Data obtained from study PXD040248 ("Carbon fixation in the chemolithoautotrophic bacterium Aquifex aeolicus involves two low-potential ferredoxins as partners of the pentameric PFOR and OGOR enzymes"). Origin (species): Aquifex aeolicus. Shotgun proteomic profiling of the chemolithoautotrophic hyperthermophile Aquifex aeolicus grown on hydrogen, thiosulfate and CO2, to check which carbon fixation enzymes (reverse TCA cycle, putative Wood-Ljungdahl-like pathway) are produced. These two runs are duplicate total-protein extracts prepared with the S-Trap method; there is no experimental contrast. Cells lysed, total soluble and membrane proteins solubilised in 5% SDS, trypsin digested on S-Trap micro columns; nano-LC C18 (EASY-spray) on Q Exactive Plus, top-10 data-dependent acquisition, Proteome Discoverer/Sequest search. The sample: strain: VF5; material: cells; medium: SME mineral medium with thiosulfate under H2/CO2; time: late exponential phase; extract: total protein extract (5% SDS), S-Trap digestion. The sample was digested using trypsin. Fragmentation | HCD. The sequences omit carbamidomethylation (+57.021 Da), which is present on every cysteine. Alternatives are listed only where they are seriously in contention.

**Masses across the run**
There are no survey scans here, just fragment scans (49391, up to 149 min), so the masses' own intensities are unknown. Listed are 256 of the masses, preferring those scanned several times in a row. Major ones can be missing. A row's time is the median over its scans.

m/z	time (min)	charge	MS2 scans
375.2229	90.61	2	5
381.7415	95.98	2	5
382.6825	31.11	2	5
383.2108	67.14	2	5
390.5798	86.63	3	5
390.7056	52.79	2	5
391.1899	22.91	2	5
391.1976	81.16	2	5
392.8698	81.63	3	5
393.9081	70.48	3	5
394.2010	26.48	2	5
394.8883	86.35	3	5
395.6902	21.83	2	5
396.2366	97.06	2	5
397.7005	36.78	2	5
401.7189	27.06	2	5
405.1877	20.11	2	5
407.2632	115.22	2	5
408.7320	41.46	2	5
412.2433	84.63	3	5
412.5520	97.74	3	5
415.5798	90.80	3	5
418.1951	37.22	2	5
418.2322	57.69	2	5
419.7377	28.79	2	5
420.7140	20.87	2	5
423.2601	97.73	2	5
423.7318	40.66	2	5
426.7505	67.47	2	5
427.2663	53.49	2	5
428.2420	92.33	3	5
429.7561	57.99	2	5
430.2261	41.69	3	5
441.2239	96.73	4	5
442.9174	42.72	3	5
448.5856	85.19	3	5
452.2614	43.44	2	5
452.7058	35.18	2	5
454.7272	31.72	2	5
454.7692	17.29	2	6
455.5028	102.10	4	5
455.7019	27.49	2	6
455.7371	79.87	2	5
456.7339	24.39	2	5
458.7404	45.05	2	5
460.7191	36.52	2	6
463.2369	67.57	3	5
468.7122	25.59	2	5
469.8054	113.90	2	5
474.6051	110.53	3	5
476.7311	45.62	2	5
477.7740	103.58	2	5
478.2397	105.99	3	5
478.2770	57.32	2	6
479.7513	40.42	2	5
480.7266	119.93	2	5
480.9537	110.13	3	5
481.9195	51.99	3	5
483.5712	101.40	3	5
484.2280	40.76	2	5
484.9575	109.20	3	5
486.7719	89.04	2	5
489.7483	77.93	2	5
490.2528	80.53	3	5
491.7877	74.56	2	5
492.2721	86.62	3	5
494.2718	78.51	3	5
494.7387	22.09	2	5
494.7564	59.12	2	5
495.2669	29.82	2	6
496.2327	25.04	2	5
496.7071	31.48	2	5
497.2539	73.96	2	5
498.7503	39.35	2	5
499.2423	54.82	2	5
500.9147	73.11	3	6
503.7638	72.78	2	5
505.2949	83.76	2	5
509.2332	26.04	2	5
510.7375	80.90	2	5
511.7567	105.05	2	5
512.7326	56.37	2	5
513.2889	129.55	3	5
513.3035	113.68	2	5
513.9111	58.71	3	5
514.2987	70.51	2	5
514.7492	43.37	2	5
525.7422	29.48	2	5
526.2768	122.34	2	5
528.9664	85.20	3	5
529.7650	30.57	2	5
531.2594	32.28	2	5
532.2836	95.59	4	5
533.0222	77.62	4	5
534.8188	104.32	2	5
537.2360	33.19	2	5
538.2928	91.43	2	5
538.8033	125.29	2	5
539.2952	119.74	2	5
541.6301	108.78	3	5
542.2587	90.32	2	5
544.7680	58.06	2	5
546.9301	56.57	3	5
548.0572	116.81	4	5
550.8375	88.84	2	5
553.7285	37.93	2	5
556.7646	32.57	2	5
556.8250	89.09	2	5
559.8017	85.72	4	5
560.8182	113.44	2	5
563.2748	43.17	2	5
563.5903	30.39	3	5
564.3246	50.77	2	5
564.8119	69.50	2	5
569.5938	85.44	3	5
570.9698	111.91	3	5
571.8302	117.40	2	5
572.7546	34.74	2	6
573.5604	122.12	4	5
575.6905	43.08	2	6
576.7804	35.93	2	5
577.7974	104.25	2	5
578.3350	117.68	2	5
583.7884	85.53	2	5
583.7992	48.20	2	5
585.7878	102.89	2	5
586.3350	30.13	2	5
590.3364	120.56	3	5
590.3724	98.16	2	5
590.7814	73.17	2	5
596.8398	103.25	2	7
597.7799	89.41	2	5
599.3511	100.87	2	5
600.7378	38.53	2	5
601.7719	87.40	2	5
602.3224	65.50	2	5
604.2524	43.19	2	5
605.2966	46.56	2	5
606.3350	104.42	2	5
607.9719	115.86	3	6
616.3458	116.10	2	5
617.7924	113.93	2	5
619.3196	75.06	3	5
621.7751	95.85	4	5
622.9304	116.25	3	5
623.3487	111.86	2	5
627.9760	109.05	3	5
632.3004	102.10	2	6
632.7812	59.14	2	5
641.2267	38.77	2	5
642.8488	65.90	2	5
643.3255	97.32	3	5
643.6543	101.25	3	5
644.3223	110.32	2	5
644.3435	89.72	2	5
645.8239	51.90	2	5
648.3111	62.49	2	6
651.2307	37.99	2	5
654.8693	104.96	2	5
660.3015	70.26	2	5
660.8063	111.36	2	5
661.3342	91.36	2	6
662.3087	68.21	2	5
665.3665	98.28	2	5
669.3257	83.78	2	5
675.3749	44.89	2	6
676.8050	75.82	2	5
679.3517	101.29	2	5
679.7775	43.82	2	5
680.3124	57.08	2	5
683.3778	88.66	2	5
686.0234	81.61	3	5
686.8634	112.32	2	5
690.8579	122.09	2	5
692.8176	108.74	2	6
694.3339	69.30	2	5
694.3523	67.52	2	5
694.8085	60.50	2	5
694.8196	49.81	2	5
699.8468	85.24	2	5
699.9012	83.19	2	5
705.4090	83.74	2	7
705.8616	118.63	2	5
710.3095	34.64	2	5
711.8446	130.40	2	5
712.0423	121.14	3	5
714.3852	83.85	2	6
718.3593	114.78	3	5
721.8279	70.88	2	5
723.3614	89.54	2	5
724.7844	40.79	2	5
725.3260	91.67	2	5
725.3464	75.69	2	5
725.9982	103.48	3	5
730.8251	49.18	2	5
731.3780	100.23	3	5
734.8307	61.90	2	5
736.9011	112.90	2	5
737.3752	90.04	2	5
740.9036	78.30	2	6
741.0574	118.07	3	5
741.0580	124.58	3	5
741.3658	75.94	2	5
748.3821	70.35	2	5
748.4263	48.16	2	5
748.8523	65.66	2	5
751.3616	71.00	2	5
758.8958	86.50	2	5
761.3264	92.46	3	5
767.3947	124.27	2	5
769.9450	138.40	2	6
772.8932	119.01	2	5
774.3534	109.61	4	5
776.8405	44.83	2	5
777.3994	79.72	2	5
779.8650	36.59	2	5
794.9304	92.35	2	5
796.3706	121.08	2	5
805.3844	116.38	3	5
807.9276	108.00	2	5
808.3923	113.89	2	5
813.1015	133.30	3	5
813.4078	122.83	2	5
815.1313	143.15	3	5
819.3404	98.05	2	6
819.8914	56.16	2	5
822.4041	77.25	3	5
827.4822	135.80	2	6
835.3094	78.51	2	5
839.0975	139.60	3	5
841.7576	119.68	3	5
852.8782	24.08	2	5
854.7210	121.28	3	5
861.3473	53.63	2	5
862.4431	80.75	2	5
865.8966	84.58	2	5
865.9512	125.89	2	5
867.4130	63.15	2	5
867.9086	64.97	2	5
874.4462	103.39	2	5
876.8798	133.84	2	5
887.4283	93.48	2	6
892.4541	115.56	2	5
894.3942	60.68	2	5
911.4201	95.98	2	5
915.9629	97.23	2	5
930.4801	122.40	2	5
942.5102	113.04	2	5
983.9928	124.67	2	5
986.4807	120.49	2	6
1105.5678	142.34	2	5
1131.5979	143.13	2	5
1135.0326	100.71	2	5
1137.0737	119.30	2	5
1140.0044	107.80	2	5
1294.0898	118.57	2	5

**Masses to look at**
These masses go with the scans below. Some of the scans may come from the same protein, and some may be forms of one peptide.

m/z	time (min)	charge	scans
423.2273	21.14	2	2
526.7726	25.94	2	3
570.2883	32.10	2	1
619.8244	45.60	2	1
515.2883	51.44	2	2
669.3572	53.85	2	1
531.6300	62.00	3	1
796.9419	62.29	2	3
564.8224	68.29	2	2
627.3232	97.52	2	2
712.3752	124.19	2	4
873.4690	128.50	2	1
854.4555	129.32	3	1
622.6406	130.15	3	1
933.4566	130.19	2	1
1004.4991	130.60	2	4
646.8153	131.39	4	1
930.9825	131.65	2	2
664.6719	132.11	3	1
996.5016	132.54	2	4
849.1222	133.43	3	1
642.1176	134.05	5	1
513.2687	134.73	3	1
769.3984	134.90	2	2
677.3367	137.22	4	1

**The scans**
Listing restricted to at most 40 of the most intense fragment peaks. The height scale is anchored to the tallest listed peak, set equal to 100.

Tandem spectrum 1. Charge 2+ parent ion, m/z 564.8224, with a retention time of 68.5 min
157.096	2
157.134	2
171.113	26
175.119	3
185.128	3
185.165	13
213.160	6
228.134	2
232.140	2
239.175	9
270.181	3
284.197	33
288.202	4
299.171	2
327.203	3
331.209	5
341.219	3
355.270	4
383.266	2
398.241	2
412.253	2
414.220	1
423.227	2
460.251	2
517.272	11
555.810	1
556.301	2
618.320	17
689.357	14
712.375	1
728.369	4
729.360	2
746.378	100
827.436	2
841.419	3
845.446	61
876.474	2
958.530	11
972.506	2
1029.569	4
Putative peptide: VAIVGATGEVGR (prob. 0.99)
Source protein: Aspartate-semialdehyde dehydrogenase (asd, O67716)
Annotated peaks:
157.096 → internal-VG
157.134 → internal-AI-CO
171.113 → b2
175.119 → y1
185.128 → internal-AI
185.165 → internal-IV-CO
213.160 → internal-IV
228.134 → internal-VGA
232.140 → y2
270.181 → internal-IVG
284.197 → b3
331.209 → y3
341.219 → internal-AIVG
355.270 → a4
383.266 → b4
414.220 → y9-H2O^2
423.227 → y9^2
460.251 → y4
517.272 → y5
618.320 → y6
689.357 → y7
728.369 → y8-H2O
746.378 → y8
827.436 → y9-H2O
845.446 → y9
958.530 → y10
1029.569 → y11

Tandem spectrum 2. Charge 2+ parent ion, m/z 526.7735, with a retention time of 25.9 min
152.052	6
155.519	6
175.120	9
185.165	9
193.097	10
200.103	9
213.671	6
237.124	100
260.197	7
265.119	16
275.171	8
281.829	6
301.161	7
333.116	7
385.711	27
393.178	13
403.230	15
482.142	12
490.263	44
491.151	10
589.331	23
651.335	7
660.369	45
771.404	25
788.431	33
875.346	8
Putative peptide: TYQAVSGAGAK (prob. 0.99)
Source protein: Aspartate-semialdehyde dehydrogenase (asd, O67716)
Annotated peaks:
200.103 → internal-QA
237.124 → a2
265.119 → b2
275.171 → y3
385.711 → y9-H2O^2
393.178 → b3
403.230 → y5
490.263 → y6
589.331 → y7
660.369 → y8
771.404 → y9-NH3
788.431 → y9

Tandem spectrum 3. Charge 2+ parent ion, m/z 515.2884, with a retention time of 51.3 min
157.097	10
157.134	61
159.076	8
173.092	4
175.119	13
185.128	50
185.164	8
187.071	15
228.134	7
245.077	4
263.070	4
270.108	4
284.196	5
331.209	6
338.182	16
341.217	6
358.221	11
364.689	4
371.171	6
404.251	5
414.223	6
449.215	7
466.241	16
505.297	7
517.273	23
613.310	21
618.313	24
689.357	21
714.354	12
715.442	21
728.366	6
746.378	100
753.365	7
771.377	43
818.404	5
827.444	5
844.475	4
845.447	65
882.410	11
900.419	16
Against scan 1, the neutral mass is about 99.07 Da lighter. Recurring here: scan 1's y1, y3, y5, y7, y8 and y9. Shifted by that mass: scan 1's b3 to 185.128 (b2 here), b4 to 284.196 (b3 here).
Putative peptide: AIVGATGEVGR (prob. 0.99)
Source protein: Aspartate-semialdehyde dehydrogenase (asd, O67716)
Annotated peaks:
157.097 → internal-VG
157.134 → a2
159.076 → internal-TG
173.092 → internal-AT
175.119 → y1
185.128 → b2
187.071 → internal-GE
228.134 → internal-VGA
284.196 → b3
331.209 → y3
341.217 → b4
364.689 → y8-H2O^2
414.223 → y9-H2O^2
517.273 → y5
689.357 → y7
728.366 → y8-H2O
746.378 → y8
827.444 → y9-H2O
845.447 → y9

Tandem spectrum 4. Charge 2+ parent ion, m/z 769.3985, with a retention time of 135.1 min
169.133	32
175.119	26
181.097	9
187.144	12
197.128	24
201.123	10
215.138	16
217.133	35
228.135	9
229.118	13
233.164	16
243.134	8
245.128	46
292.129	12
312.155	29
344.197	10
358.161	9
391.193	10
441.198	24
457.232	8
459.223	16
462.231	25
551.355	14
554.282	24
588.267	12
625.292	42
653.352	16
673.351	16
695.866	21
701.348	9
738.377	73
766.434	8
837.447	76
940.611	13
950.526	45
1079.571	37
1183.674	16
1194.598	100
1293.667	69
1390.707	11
Putative peptide: FPVDELVLYASER (prob. 0.99)
Source protein: Aspartate-semialdehyde dehydrogenase (asd, O67716)
Annotated peaks:
169.133 → internal-PV-CO
175.119 → y1
197.128 → internal-PV
215.138 → internal-EL-CO
217.133 → a2
243.134 → internal-EL
245.128 → b2
312.155 → internal-PVD
344.197 → b3
358.161 → internal-DEL
391.193 → y3
441.198 → internal-PVDE
457.232 → internal-VDEL
459.223 → b4
462.231 → y4
554.282 → internal-PVDEL
588.267 → b5
625.292 → y5
653.352 → internal-PVDELV
673.351 → a6
695.866 → y12^2
701.348 → b6
738.377 → y6
837.447 → y7
950.526 → y8
1079.571 → y9
1194.598 → y10
1293.667 → y11

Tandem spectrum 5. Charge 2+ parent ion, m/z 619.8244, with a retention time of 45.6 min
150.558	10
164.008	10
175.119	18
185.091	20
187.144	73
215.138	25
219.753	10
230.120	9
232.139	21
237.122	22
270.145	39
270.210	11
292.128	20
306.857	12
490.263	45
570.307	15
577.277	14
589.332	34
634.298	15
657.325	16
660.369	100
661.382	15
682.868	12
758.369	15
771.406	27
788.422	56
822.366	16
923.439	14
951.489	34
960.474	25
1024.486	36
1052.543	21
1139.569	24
Relative to scan 2, this peptide measures about 186.10 Da heavier. Recurring here: that scan's y6, y7, y8 and y9.
Putative peptide: VSTYQAVSGAGAK (prob. 0.99)
Source protein: Aspartate-semialdehyde dehydrogenase (asd, O67716)
Annotated peaks:
237.122 → y6-NH3^2
270.145 → b3-H2O
292.128 → internal-YQ
490.263 → y6
589.332 → y7
660.369 → y8
771.406 → y9-NH3
788.422 → y9
951.489 → y10
1052.543 → y11
1139.569 → y12

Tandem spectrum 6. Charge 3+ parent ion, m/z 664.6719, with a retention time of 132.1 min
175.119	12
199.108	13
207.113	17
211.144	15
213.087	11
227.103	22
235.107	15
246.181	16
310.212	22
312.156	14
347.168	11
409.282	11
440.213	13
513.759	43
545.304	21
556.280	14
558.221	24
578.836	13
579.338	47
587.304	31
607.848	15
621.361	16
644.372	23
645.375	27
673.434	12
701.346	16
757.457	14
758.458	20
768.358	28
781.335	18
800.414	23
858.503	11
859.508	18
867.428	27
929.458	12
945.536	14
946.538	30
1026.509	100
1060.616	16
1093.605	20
Putative peptide: MDPDVPLVVPEVNPEDVK (prob. 0.99)
Source protein: Aspartate-semialdehyde dehydrogenase (asd, O67716)
Annotated peaks:
246.181 → y2
310.212 → internal-VPL
312.156 → internal-PDV
409.282 → internal-VPLV
440.213 → internal-PEVN
513.759 → y9^2
558.221 → b5
587.304 → y5
621.361 → internal-PDVPLV
701.346 → y6
768.358 → b7
800.414 → y7
867.428 → b8
929.458 → y8
1026.509 → y9
Likely also present: FSFSTLVVVGDR [z=2] - y1 175.119, b2 235.107, y3 347.168, y5 545.304, y6 644.372, y7 757.457, y8 858.503, y9 945.536

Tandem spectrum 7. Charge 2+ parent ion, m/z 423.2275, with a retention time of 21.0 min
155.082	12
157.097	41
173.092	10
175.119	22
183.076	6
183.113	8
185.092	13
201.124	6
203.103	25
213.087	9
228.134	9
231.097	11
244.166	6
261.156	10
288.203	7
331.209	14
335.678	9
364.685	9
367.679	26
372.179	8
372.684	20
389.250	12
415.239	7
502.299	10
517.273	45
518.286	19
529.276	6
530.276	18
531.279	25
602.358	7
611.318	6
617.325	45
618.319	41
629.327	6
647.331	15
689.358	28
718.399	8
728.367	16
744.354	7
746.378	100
Compared with scan 3, this peptide measures about 184.12 Da lighter. The peaks in common include that scan's y1, y3, y5, y7 and y8. Shifted by that mass: that scan's b4 to 157.097 (b2 here).
Putative peptide: VGATGEVGR (prob. 0.99)
Source protein: Aspartate-semialdehyde dehydrogenase (asd, O67716)
Annotated peaks:
155.082 → internal-AT-H2O
157.097 → b2
173.092 → internal-AT
175.119 → y1
228.134 → b3
331.209 → y3
364.685 → y8-H2O^2
517.273 → y5
618.319 → y6
689.358 → y7
728.367 → y8-H2O
746.378 → y8

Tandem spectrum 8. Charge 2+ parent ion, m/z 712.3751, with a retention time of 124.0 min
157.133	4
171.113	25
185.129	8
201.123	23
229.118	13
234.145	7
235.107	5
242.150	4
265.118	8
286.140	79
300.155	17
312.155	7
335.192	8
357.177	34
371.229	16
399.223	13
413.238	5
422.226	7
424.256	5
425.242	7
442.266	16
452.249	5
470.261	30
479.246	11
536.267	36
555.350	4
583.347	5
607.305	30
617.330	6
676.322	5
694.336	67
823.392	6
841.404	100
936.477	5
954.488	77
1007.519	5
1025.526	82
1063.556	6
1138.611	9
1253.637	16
Putative peptide: GIDIALFSAGGSTSK (prob. 0.99)
Source protein: Aspartate-semialdehyde dehydrogenase (asd, O67716)
Annotated peaks:
157.133 → internal-IA-CO
171.113 → b2
185.129 → internal-IA
201.123 → internal-ID-CO
229.118 → internal-ID
234.145 → y2
235.107 → internal-FS
286.140 → b3
300.155 → internal-DIA
335.192 → y3
371.229 → a4
399.223 → b4
413.238 → internal-IDIA
422.226 → y4
442.266 → a5
452.249 → b5-H2O
470.261 → b5
479.246 → y5
536.267 → y6
555.350 → a6
583.347 → b6
607.305 → y7
676.322 → y8-H2O
694.336 → y8
823.392 → y9-H2O
841.404 → y9
936.477 → y10-H2O
954.488 → y10
1007.519 → y11-H2O
1025.526 → y11
1138.611 → y12
1253.637 → y13

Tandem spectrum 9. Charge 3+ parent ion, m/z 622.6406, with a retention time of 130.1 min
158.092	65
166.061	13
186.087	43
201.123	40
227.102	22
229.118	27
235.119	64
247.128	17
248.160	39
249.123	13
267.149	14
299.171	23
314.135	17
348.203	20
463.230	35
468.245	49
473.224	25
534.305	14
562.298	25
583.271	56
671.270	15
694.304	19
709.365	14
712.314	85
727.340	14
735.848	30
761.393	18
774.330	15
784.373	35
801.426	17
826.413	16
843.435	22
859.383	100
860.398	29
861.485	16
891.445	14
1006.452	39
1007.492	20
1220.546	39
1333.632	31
Putative peptide: NALPHIDVFFEDGYTK (prob. 0.99)
Source protein: Aspartate-semialdehyde dehydrogenase (asd, O67716)
Annotated peaks:
158.092 → a2
186.087 → b2
201.123 → internal-ID-CO
229.118 → internal-ID
235.119 → internal-PH
248.160 → y2
299.171 → b3
348.203 → internal-LPH
463.230 → internal-PHID
468.245 → y4
562.298 → internal-PHIDV
583.271 → y5
694.304 → y6-H2O
709.365 → internal-PHIDVF
712.314 → y6
727.340 → y12-NH3^2
735.848 → y12^2
761.393 → b7
784.373 → y13^2
843.435 → b8-NH3
859.383 → y7
860.398 → b15^2
1006.452 → y8
1220.546 → y10
1333.632 → y11

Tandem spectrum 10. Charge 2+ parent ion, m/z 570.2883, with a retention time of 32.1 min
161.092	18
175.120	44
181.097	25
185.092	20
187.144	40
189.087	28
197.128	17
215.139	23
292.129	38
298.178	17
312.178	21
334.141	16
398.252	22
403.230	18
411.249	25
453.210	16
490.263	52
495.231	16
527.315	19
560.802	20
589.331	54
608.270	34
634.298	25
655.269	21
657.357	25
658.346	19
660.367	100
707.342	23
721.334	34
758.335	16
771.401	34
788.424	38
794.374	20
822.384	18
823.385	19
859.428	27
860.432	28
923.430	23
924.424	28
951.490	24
Relative to scan 2, this peptide measures about 87.03 Da heavier. Recurring here: that scan's y5, y6, y7, y8 and y9.
Putative peptide: STYQAVSGAGAK (prob. 0.99)
Source protein: Aspartate-semialdehyde dehydrogenase (asd, O67716)
Annotated peaks:
161.092 → a2
189.087 → b2
334.141 → b3-H2O
403.230 → y5
490.263 → y6
589.331 → y7
660.367 → y8
771.401 → y9-NH3
788.424 → y9
794.374 → b8
951.490 → y10

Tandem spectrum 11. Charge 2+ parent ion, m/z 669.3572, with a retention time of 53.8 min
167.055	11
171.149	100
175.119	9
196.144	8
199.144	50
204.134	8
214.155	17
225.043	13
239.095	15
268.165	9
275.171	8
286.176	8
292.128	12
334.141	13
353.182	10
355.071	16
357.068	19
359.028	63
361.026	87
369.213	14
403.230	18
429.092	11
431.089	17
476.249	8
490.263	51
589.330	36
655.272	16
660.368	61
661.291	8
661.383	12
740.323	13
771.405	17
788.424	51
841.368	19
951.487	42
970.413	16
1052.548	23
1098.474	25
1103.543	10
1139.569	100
Relative to scan 5, this peptide measures about 99.07 Da heavier. Shared peaks include that scan's y6, y7, y8, y9, y10 and y12.
Putative peptide: VVSTYQAVSGAGAK (prob. 0.99)
Source protein: Aspartate-semialdehyde dehydrogenase (asd, O67716)
Annotated peaks:
171.149 → a2
199.144 → b2
268.165 → b3-H2O
275.171 → y3
286.176 → b3
292.128 → internal-YQ
369.213 → b4-H2O
403.230 → y5
476.249 → y10^2
490.263 → y6
589.330 → y7
660.368 → y8
771.405 → y9-NH3
788.424 → y9
951.487 → y10
1103.543 → b12-NH3
1139.569 → y12

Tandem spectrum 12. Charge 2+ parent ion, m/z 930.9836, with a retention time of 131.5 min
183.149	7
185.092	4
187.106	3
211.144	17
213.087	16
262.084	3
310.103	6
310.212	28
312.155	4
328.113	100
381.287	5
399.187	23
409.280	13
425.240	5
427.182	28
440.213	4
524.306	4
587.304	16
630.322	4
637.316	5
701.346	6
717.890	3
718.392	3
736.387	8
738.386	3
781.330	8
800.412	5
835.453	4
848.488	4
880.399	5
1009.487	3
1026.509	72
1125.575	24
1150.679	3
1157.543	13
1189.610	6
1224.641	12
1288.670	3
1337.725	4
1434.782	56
Relative to scan 6, this peptide measures about 131.04 Da lighter. The peaks in common include that scan's y5, y6, y7 and y9. Shifted by that mass: that scan's b5 to 427.182 (b4 here), b7 to 637.316 (b6 here), b8 to 736.387 (b7 here).
Putative peptide: DPDVPLVVPEVNPEDVK (prob. 0.99)
Source protein: Aspartate-semialdehyde dehydrogenase (asd, O67716)
Annotated peaks:
183.149 → internal-PL-CO
185.092 → a2
211.144 → internal-PL
213.087 → b2
310.103 → b3-H2O
310.212 → internal-VPL
312.155 → internal-PDV
328.113 → b3
399.187 → a4
409.280 → internal-VPLV
425.240 → internal-DVPL
427.182 → b4
440.213 → internal-PEVN
587.304 → y5
637.316 → b6
701.346 → y6
717.890 → y13^2
718.392 → y13^2+i
736.387 → b7
800.412 → y7
835.453 → b8
1009.487 → y9-NH3
1026.509 → y9
1125.575 → y10
1224.641 → y11
1337.725 → y12
1434.782 → y13

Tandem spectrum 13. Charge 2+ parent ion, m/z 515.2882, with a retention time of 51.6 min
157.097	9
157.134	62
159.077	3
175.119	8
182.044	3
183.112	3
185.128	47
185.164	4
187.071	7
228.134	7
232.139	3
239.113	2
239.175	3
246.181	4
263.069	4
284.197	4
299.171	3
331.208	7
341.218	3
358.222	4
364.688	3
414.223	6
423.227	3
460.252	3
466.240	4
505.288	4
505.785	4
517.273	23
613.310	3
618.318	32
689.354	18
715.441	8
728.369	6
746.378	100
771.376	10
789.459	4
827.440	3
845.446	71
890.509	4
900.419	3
Same precursor as scan 3 and at about the same time. The peaks in common include scan 3's b3, b4, y1, y3, y5, y7, y8 and y9.
Putative peptide: AIVGATGEVGR (prob. 0.99)
Source protein: Aspartate-semialdehyde dehydrogenase (asd, O67716)
Annotated peaks:
157.097 → internal-VG
157.134 → a2
159.077 → internal-TG
175.119 → y1
185.128 → b2
187.071 → internal-GE
228.134 → internal-VGA
232.139 → y2
284.197 → b3
331.208 → y3
341.218 → b4
364.688 → y8-H2O^2
414.223 → y9-H2O^2
423.227 → y9^2
460.252 → y4
517.273 → y5
618.318 → y6
689.354 → y7
728.369 → y8-H2O
746.378 → y8
827.440 → y9-H2O
845.446 → y9

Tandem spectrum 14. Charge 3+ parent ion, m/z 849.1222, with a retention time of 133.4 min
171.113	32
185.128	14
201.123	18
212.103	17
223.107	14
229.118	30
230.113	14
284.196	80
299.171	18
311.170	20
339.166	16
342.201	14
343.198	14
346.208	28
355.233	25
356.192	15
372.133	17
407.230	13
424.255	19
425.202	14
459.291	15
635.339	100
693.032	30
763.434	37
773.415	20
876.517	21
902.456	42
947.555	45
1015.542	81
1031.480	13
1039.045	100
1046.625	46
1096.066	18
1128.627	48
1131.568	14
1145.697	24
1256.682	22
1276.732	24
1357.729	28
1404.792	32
Putative peptide: GIIANPNCSTIQMVVALKPIYDK (prob. 0.99)
Source protein: Aspartate-semialdehyde dehydrogenase (asd, O67716)
Annotated peaks:
171.113 → b2
185.128 → internal-IA
212.103 → internal-NP
284.196 → b3
299.171 → internal-IAN
343.198 → internal-TIQ
355.233 → b4
372.133 → internal-PNC
425.202 → y3
635.339 → y5
763.434 → y6
876.517 → y7
947.555 → y8
1039.045 → y18^2
1046.625 → y9
1096.066 → y19^2
1145.697 → y10
1276.732 → y11
1404.792 → y12

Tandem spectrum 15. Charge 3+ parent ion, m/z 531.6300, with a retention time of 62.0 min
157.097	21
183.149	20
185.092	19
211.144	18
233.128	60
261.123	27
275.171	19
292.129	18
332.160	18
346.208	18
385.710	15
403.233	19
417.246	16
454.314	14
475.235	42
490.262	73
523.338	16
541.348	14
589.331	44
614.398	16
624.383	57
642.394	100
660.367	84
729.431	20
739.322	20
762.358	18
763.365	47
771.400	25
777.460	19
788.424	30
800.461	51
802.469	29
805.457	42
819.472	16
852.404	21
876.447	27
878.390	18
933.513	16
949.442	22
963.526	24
Against scan 11, the neutral mass is about 255.17 Da heavier. Recurring here: scan 11's y3, y5, y6, y7, y8 and y9. Shifted by that mass: that scan's b2 to 454.314 (b4 here), b3 to 541.348 (b5 here).
Putative peptide: RVVVSTYQAVSGAGAK (prob. 0.99)
Source protein: Aspartate-semialdehyde dehydrogenase (asd, O67716)
Annotated peaks:
275.171 → y3
292.129 → internal-YQ
346.208 → y4
385.710 → y9-H2O^2
403.233 → y5
454.314 → b4
490.262 → y6
523.338 → b5-H2O
541.348 → b5
589.331 → y7
614.398 → a6
624.383 → b6-H2O
642.394 → b6
660.367 → y8
771.400 → y9-NH3
777.460 → a7
788.424 → y9
805.457 → b7
933.513 → b8

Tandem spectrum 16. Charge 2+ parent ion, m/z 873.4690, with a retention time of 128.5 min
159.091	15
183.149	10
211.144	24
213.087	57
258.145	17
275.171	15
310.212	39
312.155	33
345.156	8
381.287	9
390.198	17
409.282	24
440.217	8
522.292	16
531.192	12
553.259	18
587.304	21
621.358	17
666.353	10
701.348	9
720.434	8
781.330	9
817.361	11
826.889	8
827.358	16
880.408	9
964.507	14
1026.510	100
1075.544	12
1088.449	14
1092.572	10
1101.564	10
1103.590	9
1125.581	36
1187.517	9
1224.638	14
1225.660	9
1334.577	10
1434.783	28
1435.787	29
Compared with scan 12, this peptide measures about 115.03 Da lighter. The peaks in common include scan 12's y5, y6, y9, y10, y11 and y13. Moved by the same mass: that scan's b3 to 213.087 (b2 here), b4 to 312.155 (b3 here), b6 to 522.292 (b5 here), b7 to 621.358 (b6 here), b8 to 720.434 (b7 here).
Putative peptide: PDVPLVVPEVNPEDVK (prob. 0.90)
Source protein: Aspartate-semialdehyde dehydrogenase (asd, O67716)
Annotated peaks:
183.149 → internal-PL-CO
211.144 → internal-PL
213.087 → b2
310.212 → internal-VPL
312.155 → b3
409.282 → internal-VPLV
440.217 → internal-PEVN
522.292 → b5
587.304 → y5
621.358 → b6
701.348 → y6
720.434 → b7
1026.510 → y9
1125.581 → y10
1224.638 → y11
1434.783 → y13
1435.787 → y13+i

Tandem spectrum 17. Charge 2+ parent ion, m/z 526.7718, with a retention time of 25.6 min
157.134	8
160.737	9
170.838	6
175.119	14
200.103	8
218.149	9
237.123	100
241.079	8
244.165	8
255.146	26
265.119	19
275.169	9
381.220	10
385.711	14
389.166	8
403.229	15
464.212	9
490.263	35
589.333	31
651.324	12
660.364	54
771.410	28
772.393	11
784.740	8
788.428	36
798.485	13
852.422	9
Same precursor as scan 2 and at about the same time. The peaks in common include scan 2's b2, y3, y5, y6, y7, y8 and y9.
Putative peptide: TYQAVSGAGAK (prob. 0.99)
Source protein: Aspartate-semialdehyde dehydrogenase (asd, O67716)
Annotated peaks:
200.103 → internal-QA
218.149 → y2
237.123 → a2
265.119 → b2
275.169 → y3
385.711 → y9-H2O^2
403.229 → y5
464.212 → b4
490.263 → y6
589.333 → y7
660.364 → y8
771.410 → y9-NH3
788.428 → y9

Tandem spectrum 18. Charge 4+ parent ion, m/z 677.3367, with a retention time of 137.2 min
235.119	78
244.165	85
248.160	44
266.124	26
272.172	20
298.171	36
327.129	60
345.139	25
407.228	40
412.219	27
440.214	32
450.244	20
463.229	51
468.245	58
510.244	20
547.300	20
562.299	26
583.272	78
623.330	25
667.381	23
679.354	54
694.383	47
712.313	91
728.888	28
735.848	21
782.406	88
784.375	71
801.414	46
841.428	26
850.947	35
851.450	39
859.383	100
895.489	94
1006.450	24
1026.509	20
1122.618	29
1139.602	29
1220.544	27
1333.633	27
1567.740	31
Relative to scan 9, the neutral mass is about 840.42 Da heavier. Shared peaks include that scan's y5, y6, y7, y8, y10, y11, y12^2 and y13^2. Shifted by that mass: scan 9's b2 to 1026.509 (b9 here), b3 to 1139.602 (b10 here).
Putative peptide: FPHQIAFNALPHIDVFFEDGYTK (prob. 0.99)
Source protein: Aspartate-semialdehyde dehydrogenase (asd, O67716)
Annotated peaks:
235.119 → internal-PH
248.160 → y2
266.124 → internal-HQ
412.219 → b7-H2O^2
450.244 → internal-HQIA
463.229 → internal-PHID
468.245 → y4
510.244 → b4
547.300 → internal-PHQIA
562.299 → internal-PHIDV
583.272 → y5
623.330 → b5
712.313 → y6
735.848 → y12^2
784.375 → y13^2
801.414 → b14^2
841.428 → b7
850.947 → b15^2
851.450 → b15^2+i
859.383 → y7
1006.450 → y8
1026.509 → b9
1139.602 → b10
1220.544 → y10
1333.633 → y11
1567.740 → y13

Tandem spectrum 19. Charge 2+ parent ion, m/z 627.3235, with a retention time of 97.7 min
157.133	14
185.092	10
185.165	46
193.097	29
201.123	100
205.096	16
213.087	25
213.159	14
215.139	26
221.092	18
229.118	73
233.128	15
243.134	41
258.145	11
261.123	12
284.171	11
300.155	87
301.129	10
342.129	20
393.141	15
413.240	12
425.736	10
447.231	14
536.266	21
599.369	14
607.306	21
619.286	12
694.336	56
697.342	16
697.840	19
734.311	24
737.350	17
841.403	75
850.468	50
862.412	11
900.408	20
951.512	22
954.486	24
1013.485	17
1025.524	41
Relative to scan 8, this peptide measures about 170.10 Da lighter. Recurring here: that scan's y6, y7, y8, y9, y10 and y11. Shifted by that mass: that scan's b4 to 229.118 (b2 here), b5 to 300.155 (b3 here), b6 to 413.240 (b4 here).
Putative peptide: DIALFSAGGSTSK (prob. 0.99)
Source protein: Aspartate-semialdehyde dehydrogenase (asd, O67716)
Annotated peaks:
201.123 → a2
229.118 → b2
300.155 → b3
413.240 → b4
536.266 → y6
607.306 → y7
694.336 → y8
841.403 → y9
954.486 → y10
1025.524 → y11

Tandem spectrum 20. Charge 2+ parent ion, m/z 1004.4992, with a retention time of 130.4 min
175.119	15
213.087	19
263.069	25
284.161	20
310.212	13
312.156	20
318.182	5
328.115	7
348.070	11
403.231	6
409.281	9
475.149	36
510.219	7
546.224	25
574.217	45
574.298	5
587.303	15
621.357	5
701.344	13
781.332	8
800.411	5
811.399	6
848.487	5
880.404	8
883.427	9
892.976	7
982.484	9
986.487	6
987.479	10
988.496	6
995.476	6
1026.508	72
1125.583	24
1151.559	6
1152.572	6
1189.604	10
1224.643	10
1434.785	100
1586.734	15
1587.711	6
Against scan 6, the neutral mass is about 15.99 Da heavier. The peaks in common include that scan's y5, y6, y7 and y9. Shifted by that mass: that scan's b5 to 574.217, b8 to 883.427.
Putative peptide: M(+15.99)DPDVPLVVPEVNPEDVK (prob. 0.99)
Source protein: Aspartate-semialdehyde dehydrogenase (asd, O67716)
Annotated peaks:
213.087 → internal-DP
263.069 → b2
310.212 → internal-VPL
312.156 → internal-PDV
328.115 → internal-DPD
409.281 → internal-VPLV
475.149 → b4
510.219 → b5-CH4SO
546.224 → a5
574.217 → b5
587.303 → y5
621.357 → internal-PDVPLV
701.344 → y6
800.411 → y7
883.427 → b8
982.484 → b9
1026.508 → y9
1125.583 → y10
1224.643 → y11
1434.785 → y13

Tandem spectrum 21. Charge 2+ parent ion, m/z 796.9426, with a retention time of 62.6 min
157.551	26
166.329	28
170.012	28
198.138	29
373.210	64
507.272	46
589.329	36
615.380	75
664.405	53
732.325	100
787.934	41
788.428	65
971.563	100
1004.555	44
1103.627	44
Against scan 17, the neutral mass is about 540.34 Da heavier. Recurring here: scan 17's y7 and y9. Moved by the same mass: scan 17's b4 to 1004.555 (b9 here).
Putative peptide: RVVVSTYQAVSGAGAK (prob. 0.60)
Source protein: Aspartate-semialdehyde dehydrogenase (asd, O67716), if the peptide is right
Annotated peaks:
589.329 → y7
787.934 → precursor-H2O^2
788.428 → y9
1004.555 → b9
1103.627 → b10

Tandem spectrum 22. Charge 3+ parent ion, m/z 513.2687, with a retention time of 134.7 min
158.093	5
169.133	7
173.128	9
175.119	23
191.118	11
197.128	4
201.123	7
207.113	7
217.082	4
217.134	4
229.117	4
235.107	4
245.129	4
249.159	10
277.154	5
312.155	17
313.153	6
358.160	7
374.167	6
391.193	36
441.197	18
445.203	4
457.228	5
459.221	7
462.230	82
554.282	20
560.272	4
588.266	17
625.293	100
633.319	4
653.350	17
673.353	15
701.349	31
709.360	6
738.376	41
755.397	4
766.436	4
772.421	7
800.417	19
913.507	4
Same neutral mass as scan 4, in a different charge state and at about the same time. Shared peaks include that scan's b4, b5, b6, y1, y3, y4, y5 and y6.
Putative peptide: FPVDELVLYASER (prob. 0.99)
Source protein: Aspartate-semialdehyde dehydrogenase (asd, O67716)
Annotated peaks:
158.093 → y1-NH3
169.133 → internal-PV-CO
175.119 → y1
197.128 → internal-PV
207.113 → internal-YA-CO
217.082 → internal-SE
217.134 → a2
235.107 → internal-YA
245.129 → b2
249.159 → internal-LY-CO
277.154 → internal-LY
312.155 → internal-PVD
313.153 → y5^2
358.160 → internal-DEL
374.167 → y3-NH3
391.193 → y3
441.197 → internal-PVDE
445.203 → y4-NH3
457.228 → internal-VDEL
459.221 → b4
462.230 → y4
554.282 → internal-PVDEL
560.272 → a5
588.266 → b5
625.293 → y5
653.350 → internal-PVDELV
673.353 → a6
701.349 → b6
738.376 → y6
772.421 → a7
800.417 → b7
913.507 → b8

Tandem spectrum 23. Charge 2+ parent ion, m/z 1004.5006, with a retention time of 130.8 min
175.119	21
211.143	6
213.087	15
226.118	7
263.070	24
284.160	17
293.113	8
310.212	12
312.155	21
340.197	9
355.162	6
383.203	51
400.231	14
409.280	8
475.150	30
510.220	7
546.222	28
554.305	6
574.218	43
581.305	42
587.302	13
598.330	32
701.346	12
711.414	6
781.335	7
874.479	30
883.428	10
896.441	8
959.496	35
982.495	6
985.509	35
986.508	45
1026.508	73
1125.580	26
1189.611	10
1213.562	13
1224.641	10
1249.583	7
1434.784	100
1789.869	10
The same precursor as scan 20 and at about the same time. The peaks in common include scan 20's b8, b9, y5, y6, y9, y10, y11 and y13.
Putative peptide: M(+15.99)DPDVPLVVPEVNPEDVK (prob. 0.90)
Source protein: Aspartate-semialdehyde dehydrogenase (asd, O67716)
Annotated peaks:
211.143 → internal-PL
213.087 → internal-DP
263.070 → b2
310.212 → internal-VPL
312.155 → internal-PDV
409.280 → internal-VPLV
475.150 → b4
510.220 → b5-CH4SO
546.222 → a5
574.218 → b5
587.302 → y5
701.346 → y6
883.428 → b8
982.495 → b9
1026.508 → y9
1125.580 → y10
1224.641 → y11
1434.784 → y13

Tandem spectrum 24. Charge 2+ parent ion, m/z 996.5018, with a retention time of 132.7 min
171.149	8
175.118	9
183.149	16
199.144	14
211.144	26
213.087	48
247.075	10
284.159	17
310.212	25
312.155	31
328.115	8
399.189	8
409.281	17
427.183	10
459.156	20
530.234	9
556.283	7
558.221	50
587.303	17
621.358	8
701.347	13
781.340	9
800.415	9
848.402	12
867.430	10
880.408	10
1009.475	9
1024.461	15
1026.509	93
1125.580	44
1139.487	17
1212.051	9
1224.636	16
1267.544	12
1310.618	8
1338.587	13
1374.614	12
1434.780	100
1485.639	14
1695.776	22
The same neutral mass as scan 6, at another charge. Shared peaks include scan 6's b5, b8, y5, y6, y7 and y9.
Putative peptide: MDPDVPLVVPEVNPEDVK (prob. 0.99)
Source protein: Aspartate-semialdehyde dehydrogenase (asd, O67716)
Annotated peaks:
171.149 → internal-VV-CO
183.149 → internal-PL-CO
199.144 → internal-VV
211.144 → internal-PL
213.087 → internal-DP
247.075 → b2
310.212 → internal-VPL
312.155 → internal-PDV
328.115 → internal-DPD
409.281 → internal-VPLV
427.183 → internal-DPDV
459.156 → b4
558.221 → b5
587.303 → y5
621.358 → internal-PDVPLV
701.347 → y6
800.415 → y7
867.430 → b8
1009.475 → y9-NH3
1026.509 → y9
1125.580 → y10
1224.636 → y11
1434.780 → y13

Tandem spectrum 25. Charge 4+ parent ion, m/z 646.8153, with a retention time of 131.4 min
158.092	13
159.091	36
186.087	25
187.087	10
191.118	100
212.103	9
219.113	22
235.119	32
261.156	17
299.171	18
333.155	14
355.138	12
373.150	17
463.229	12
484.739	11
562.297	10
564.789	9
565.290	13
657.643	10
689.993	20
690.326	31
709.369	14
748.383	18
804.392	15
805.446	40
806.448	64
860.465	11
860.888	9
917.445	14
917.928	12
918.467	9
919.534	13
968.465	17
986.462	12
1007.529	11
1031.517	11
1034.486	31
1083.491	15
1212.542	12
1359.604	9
Putative peptide: AFNALPHIDVFFEDGYTKEENK (prob. 0.99)
Source protein: Aspartate-semialdehyde dehydrogenase (asd, O67716)
Annotated peaks:
158.092 → internal-NA-CO
186.087 → internal-NA
187.087 → y3-NH3^2
191.118 → a2
219.113 → b2
235.119 → internal-PH
261.156 → y2
299.171 → internal-NAL
333.155 → b3
463.229 → internal-PHID
484.739 → y8^2
562.297 → internal-PHIDV
657.643 → y16^3
689.993 → y17^3
690.326 → y17^3+i
709.369 → internal-PHIDVF
748.383 → y6
860.888 → y14^2
968.465 → y8
1034.486 → y17^2
1083.491 → y9
1212.542 → y10
1359.604 → y11

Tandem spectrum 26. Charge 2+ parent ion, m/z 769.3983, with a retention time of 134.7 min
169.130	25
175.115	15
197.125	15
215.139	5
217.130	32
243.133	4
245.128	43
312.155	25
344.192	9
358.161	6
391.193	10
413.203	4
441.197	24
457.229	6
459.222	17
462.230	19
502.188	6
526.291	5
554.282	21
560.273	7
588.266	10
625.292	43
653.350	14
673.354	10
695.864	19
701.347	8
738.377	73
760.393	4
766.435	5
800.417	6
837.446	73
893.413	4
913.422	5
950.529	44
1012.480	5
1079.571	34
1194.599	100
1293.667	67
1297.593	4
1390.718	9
The same precursor as scan 4 and at about the same time. Recurring here: scan 4's y5, y6, y7, y8, y9, y10, y11 and y12^2.
Putative peptide: FPVDELVLYASER (prob. 0.99)
Source protein: Aspartate-semialdehyde dehydrogenase (asd, O67716)
Annotated peaks:
215.139 → internal-EL-CO
243.133 → internal-EL
245.128 → b2
312.155 → internal-PVD
344.192 → b3
358.161 → internal-DEL
391.193 → y3
441.197 → internal-PVDE
457.229 → internal-VDEL
459.222 → b4
462.230 → y4
554.282 → internal-PVDEL
560.273 → a5
588.266 → b5
625.292 → y5
653.350 → internal-PVDELV
673.354 → a6
695.864 → y12^2
701.347 → b6
738.377 → y6
760.393 → precursor-H2O^2
800.417 → b7
837.446 → y7
950.529 → y8
1079.571 → y9
1194.599 → y10
1293.667 → y11
1390.718 → y12

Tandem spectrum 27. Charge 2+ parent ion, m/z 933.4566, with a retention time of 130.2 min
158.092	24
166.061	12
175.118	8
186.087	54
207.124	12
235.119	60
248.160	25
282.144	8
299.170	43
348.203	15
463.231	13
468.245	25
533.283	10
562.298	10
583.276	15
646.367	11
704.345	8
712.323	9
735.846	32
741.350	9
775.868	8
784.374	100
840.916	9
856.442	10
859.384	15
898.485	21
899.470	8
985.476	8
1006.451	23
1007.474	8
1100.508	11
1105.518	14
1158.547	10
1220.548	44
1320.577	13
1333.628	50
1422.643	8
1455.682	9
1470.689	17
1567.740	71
The same neutral mass as scan 9, at another charge and at about the same time. Recurring here: that scan's y4, y5, y7, y8, y10, y11, y12^2 and y13^2.
Putative peptide: NALPHIDVFFEDGYTK (prob. 0.99)
Source protein: Aspartate-semialdehyde dehydrogenase (asd, O67716)
Annotated peaks:
158.092 → a2
186.087 → b2
207.124 → internal-PH-CO
235.119 → internal-PH
248.160 → y2
282.144 → b3-NH3
299.170 → b3
348.203 → internal-LPH
463.231 → internal-PHID
468.245 → y4
533.283 → b5
562.298 → internal-PHIDV
583.276 → y5
646.367 → b6
735.846 → y12^2
775.868 → y13-NH3^2
784.374 → y13^2
840.916 → y14^2
859.384 → y7
1006.451 → y8
1105.518 → y9
1220.548 → y10
1333.628 → y11
1455.682 → b13
1470.689 → y12
1567.740 → y13

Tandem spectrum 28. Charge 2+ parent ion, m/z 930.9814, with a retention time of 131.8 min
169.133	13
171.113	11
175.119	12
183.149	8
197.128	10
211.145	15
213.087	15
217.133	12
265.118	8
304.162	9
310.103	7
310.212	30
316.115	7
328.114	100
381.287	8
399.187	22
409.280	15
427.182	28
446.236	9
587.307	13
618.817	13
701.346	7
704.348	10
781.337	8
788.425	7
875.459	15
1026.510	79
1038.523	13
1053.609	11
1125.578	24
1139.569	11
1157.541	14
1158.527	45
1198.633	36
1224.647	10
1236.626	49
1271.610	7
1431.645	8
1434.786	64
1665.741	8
The same precursor as scan 12 and at about the same time. Shared peaks include that scan's b3, b4, y5, y6, y9, y10, y11 and y13.
Putative peptide: DPDVPLVVPEVNPEDVK (prob. 0.99)
Source protein: Aspartate-semialdehyde dehydrogenase (asd, O67716)
Annotated peaks:
169.133 → internal-VP-CO
183.149 → internal-PL-CO
197.128 → internal-VP
211.145 → internal-PL
213.087 → b2
310.103 → b3-H2O
310.212 → internal-VPL
328.114 → b3
399.187 → a4
409.280 → internal-VPLV
427.182 → b4
587.307 → y5
701.346 → y6
1026.510 → y9
1125.578 → y10
1224.647 → y11
1434.786 → y13

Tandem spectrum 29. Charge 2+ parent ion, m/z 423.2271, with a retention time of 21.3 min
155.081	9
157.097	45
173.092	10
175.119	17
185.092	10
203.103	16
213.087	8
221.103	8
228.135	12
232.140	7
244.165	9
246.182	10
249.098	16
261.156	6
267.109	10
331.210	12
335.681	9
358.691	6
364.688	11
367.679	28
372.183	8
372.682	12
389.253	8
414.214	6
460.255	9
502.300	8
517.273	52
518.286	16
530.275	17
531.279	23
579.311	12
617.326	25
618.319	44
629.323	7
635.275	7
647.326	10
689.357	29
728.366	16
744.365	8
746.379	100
The same precursor as scan 7 and at about the same time. Recurring here: scan 7's b2, b3, y1, y3, y5, y6, y7 and y8.
Putative peptide: VGATGEVGR (prob. 0.99)
Source protein: Aspartate-semialdehyde dehydrogenase (asd, O67716)
Annotated peaks:
155.081 → internal-AT-H2O
157.097 → b2
173.092 → internal-AT
175.119 → y1
228.135 → b3
232.140 → y2
331.210 → y3
364.688 → y8-H2O^2
460.255 → y4
517.273 → y5
618.319 → y6
689.357 → y7
728.366 → y8-H2O
746.379 → y8

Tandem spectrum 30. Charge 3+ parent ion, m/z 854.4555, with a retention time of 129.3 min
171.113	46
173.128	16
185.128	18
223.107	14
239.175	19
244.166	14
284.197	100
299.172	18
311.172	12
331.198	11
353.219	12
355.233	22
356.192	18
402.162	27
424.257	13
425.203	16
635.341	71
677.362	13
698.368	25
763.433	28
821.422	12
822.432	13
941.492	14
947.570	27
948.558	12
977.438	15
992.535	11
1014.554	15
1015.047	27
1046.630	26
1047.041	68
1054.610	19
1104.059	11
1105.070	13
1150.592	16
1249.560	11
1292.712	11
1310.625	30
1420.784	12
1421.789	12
Relative to scan 14, this peptide measures about 16.00 Da heavier. The peaks in common include that scan's b2, b3, b4, y3, y5, y6 and y9. Shifted by that mass, divided by the ion's charge: scan 14's y12 to 1420.784, y18^2 to 1047.041, y19^2 to 1104.059.
Putative peptide: GIIANPNCSTIQM(+15.99)VVALKPIYDK (prob. 0.99)
Source protein: Aspartate-semialdehyde dehydrogenase (asd, O67716)
Annotated peaks:
171.113 → b2
185.128 → internal-IA
284.197 → b3
299.172 → internal-IAN
355.233 → b4
425.203 → y3
635.341 → y5
763.433 → y6
941.492 → y16^2
1015.047 → y18-CH4SO^2
1046.630 → y9
1047.041 → y18^2
1104.059 → y19^2
1420.784 → y12
1421.789 → y12+i

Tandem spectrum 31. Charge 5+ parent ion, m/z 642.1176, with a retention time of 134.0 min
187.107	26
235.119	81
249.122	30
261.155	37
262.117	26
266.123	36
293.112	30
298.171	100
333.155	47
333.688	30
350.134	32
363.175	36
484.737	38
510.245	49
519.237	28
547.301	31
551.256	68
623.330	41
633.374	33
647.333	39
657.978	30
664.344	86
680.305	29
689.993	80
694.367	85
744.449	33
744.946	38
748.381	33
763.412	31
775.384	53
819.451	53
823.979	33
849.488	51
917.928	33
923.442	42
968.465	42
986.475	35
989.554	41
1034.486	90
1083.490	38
Against scan 18, the neutral mass is about 500.23 Da heavier. Shared peaks include that scan's b4 and b5. Shifted by that mass, divided by the ion's charge: scan 18's y2 to 748.381 (y6 here), y4 to 968.465 (y8 here), y5 to 1083.490 (y9 here), y13^2 to 1034.486 (y17^2 here).
Putative peptide: FPHQIAFNALPHIDVFFEDGYTKEENK (prob. 0.90)
Source protein: Aspartate-semialdehyde dehydrogenase (asd, O67716)
Annotated peaks:
261.155 → y2
333.155 → internal-AFN
363.175 → internal-PHQ
484.737 → y8^2
510.245 → b4
519.237 → y4
547.301 → internal-PHQIA
623.330 → b5
647.333 → y5
680.305 → y11^2
689.993 → y17^3
694.367 → b6
748.381 → y6
968.465 → y8
1034.486 → y17^2
1083.490 → y9

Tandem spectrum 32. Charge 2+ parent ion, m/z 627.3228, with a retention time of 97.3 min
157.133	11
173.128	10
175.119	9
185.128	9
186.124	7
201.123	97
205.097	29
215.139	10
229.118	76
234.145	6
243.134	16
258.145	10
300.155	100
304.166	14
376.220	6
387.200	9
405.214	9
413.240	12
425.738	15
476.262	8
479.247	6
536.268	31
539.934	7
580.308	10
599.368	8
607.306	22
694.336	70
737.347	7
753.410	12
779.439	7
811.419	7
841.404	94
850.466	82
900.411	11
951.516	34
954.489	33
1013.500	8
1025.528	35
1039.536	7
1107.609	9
Same precursor as scan 19 and at about the same time. The peaks in common include scan 19's b3, b4, y6, y7, y8, y9, y10 and y11.
Putative peptide: DIALFSAGGSTSK (prob. 0.99)
Source protein: Aspartate-semialdehyde dehydrogenase (asd, O67716)
Annotated peaks:
157.133 → internal-IA-CO
185.128 → internal-IA
201.123 → a2
229.118 → b2
234.145 → y2
300.155 → b3
413.240 → b4
479.247 → y5
536.268 → y6
607.306 → y7
694.336 → y8
841.404 → y9
954.489 → y10
1025.528 → y11

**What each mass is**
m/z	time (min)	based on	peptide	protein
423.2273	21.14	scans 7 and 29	VGATGEVGR	asd
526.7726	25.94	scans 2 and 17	TYQAVSGAGAK	asd
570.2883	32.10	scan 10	STYQAVSGAGAK	asd
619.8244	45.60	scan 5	VSTYQAVSGAGAK	asd
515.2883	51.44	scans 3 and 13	AIVGATGEVGR	asd
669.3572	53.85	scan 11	VVSTYQAVSGAGAK	asd
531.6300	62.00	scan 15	RVVVSTYQAVSGAGAK	asd
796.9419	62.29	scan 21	RVVVSTYQAVSGAGAK (uncertain)	asd, if the peptide is right
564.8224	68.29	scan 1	VAIVGATGEVGR	asd
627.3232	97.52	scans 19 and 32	DIALFSAGGSTSK	asd
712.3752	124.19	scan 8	GIDIALFSAGGSTSK	asd
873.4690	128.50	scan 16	PDVPLVVPEVNPEDVK	asd
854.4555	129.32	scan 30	GIIANPNCSTIQM(+15.99)VVALKPIYDK	asd
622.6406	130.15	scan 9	NALPHIDVFFEDGYTK	asd
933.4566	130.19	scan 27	NALPHIDVFFEDGYTK	asd
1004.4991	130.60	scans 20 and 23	M(+15.99)DPDVPLVVPEVNPEDVK	asd
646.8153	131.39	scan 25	AFNALPHIDVFFEDGYTKEENK	asd
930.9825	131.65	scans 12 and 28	DPDVPLVVPEVNPEDVK	asd
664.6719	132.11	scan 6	MDPDVPLVVPEVNPEDVK	asd
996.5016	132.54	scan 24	MDPDVPLVVPEVNPEDVK	asd
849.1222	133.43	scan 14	GIIANPNCSTIQMVVALKPIYDK	asd
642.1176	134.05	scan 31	FPHQIAFNALPHIDVFFEDGYTKEENK	asd
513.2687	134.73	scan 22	FPVDELVLYASER	asd
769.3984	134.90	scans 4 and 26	FPVDELVLYASER	asd
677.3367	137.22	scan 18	FPHQIAFNALPHIDVFFEDGYTK	asd

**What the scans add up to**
- Scans 1, 2, 3, 4, 5, 6, 7, 8, 9, 10, 11, 12, 13, 14, 15, 16, 17, 18, 19, 20, 22, 23, 24, 25, 26, 27, 28, 29, 30, 31 and 32: 19 peptides of Aspartate-semialdehyde dehydrogenase (asd, O67716). These scans cover residues 5-16, 27-39, 65-79, 101-118, 124-146, 151-166 and 190-216 of its 340 residues. Scan 21 may belong here too.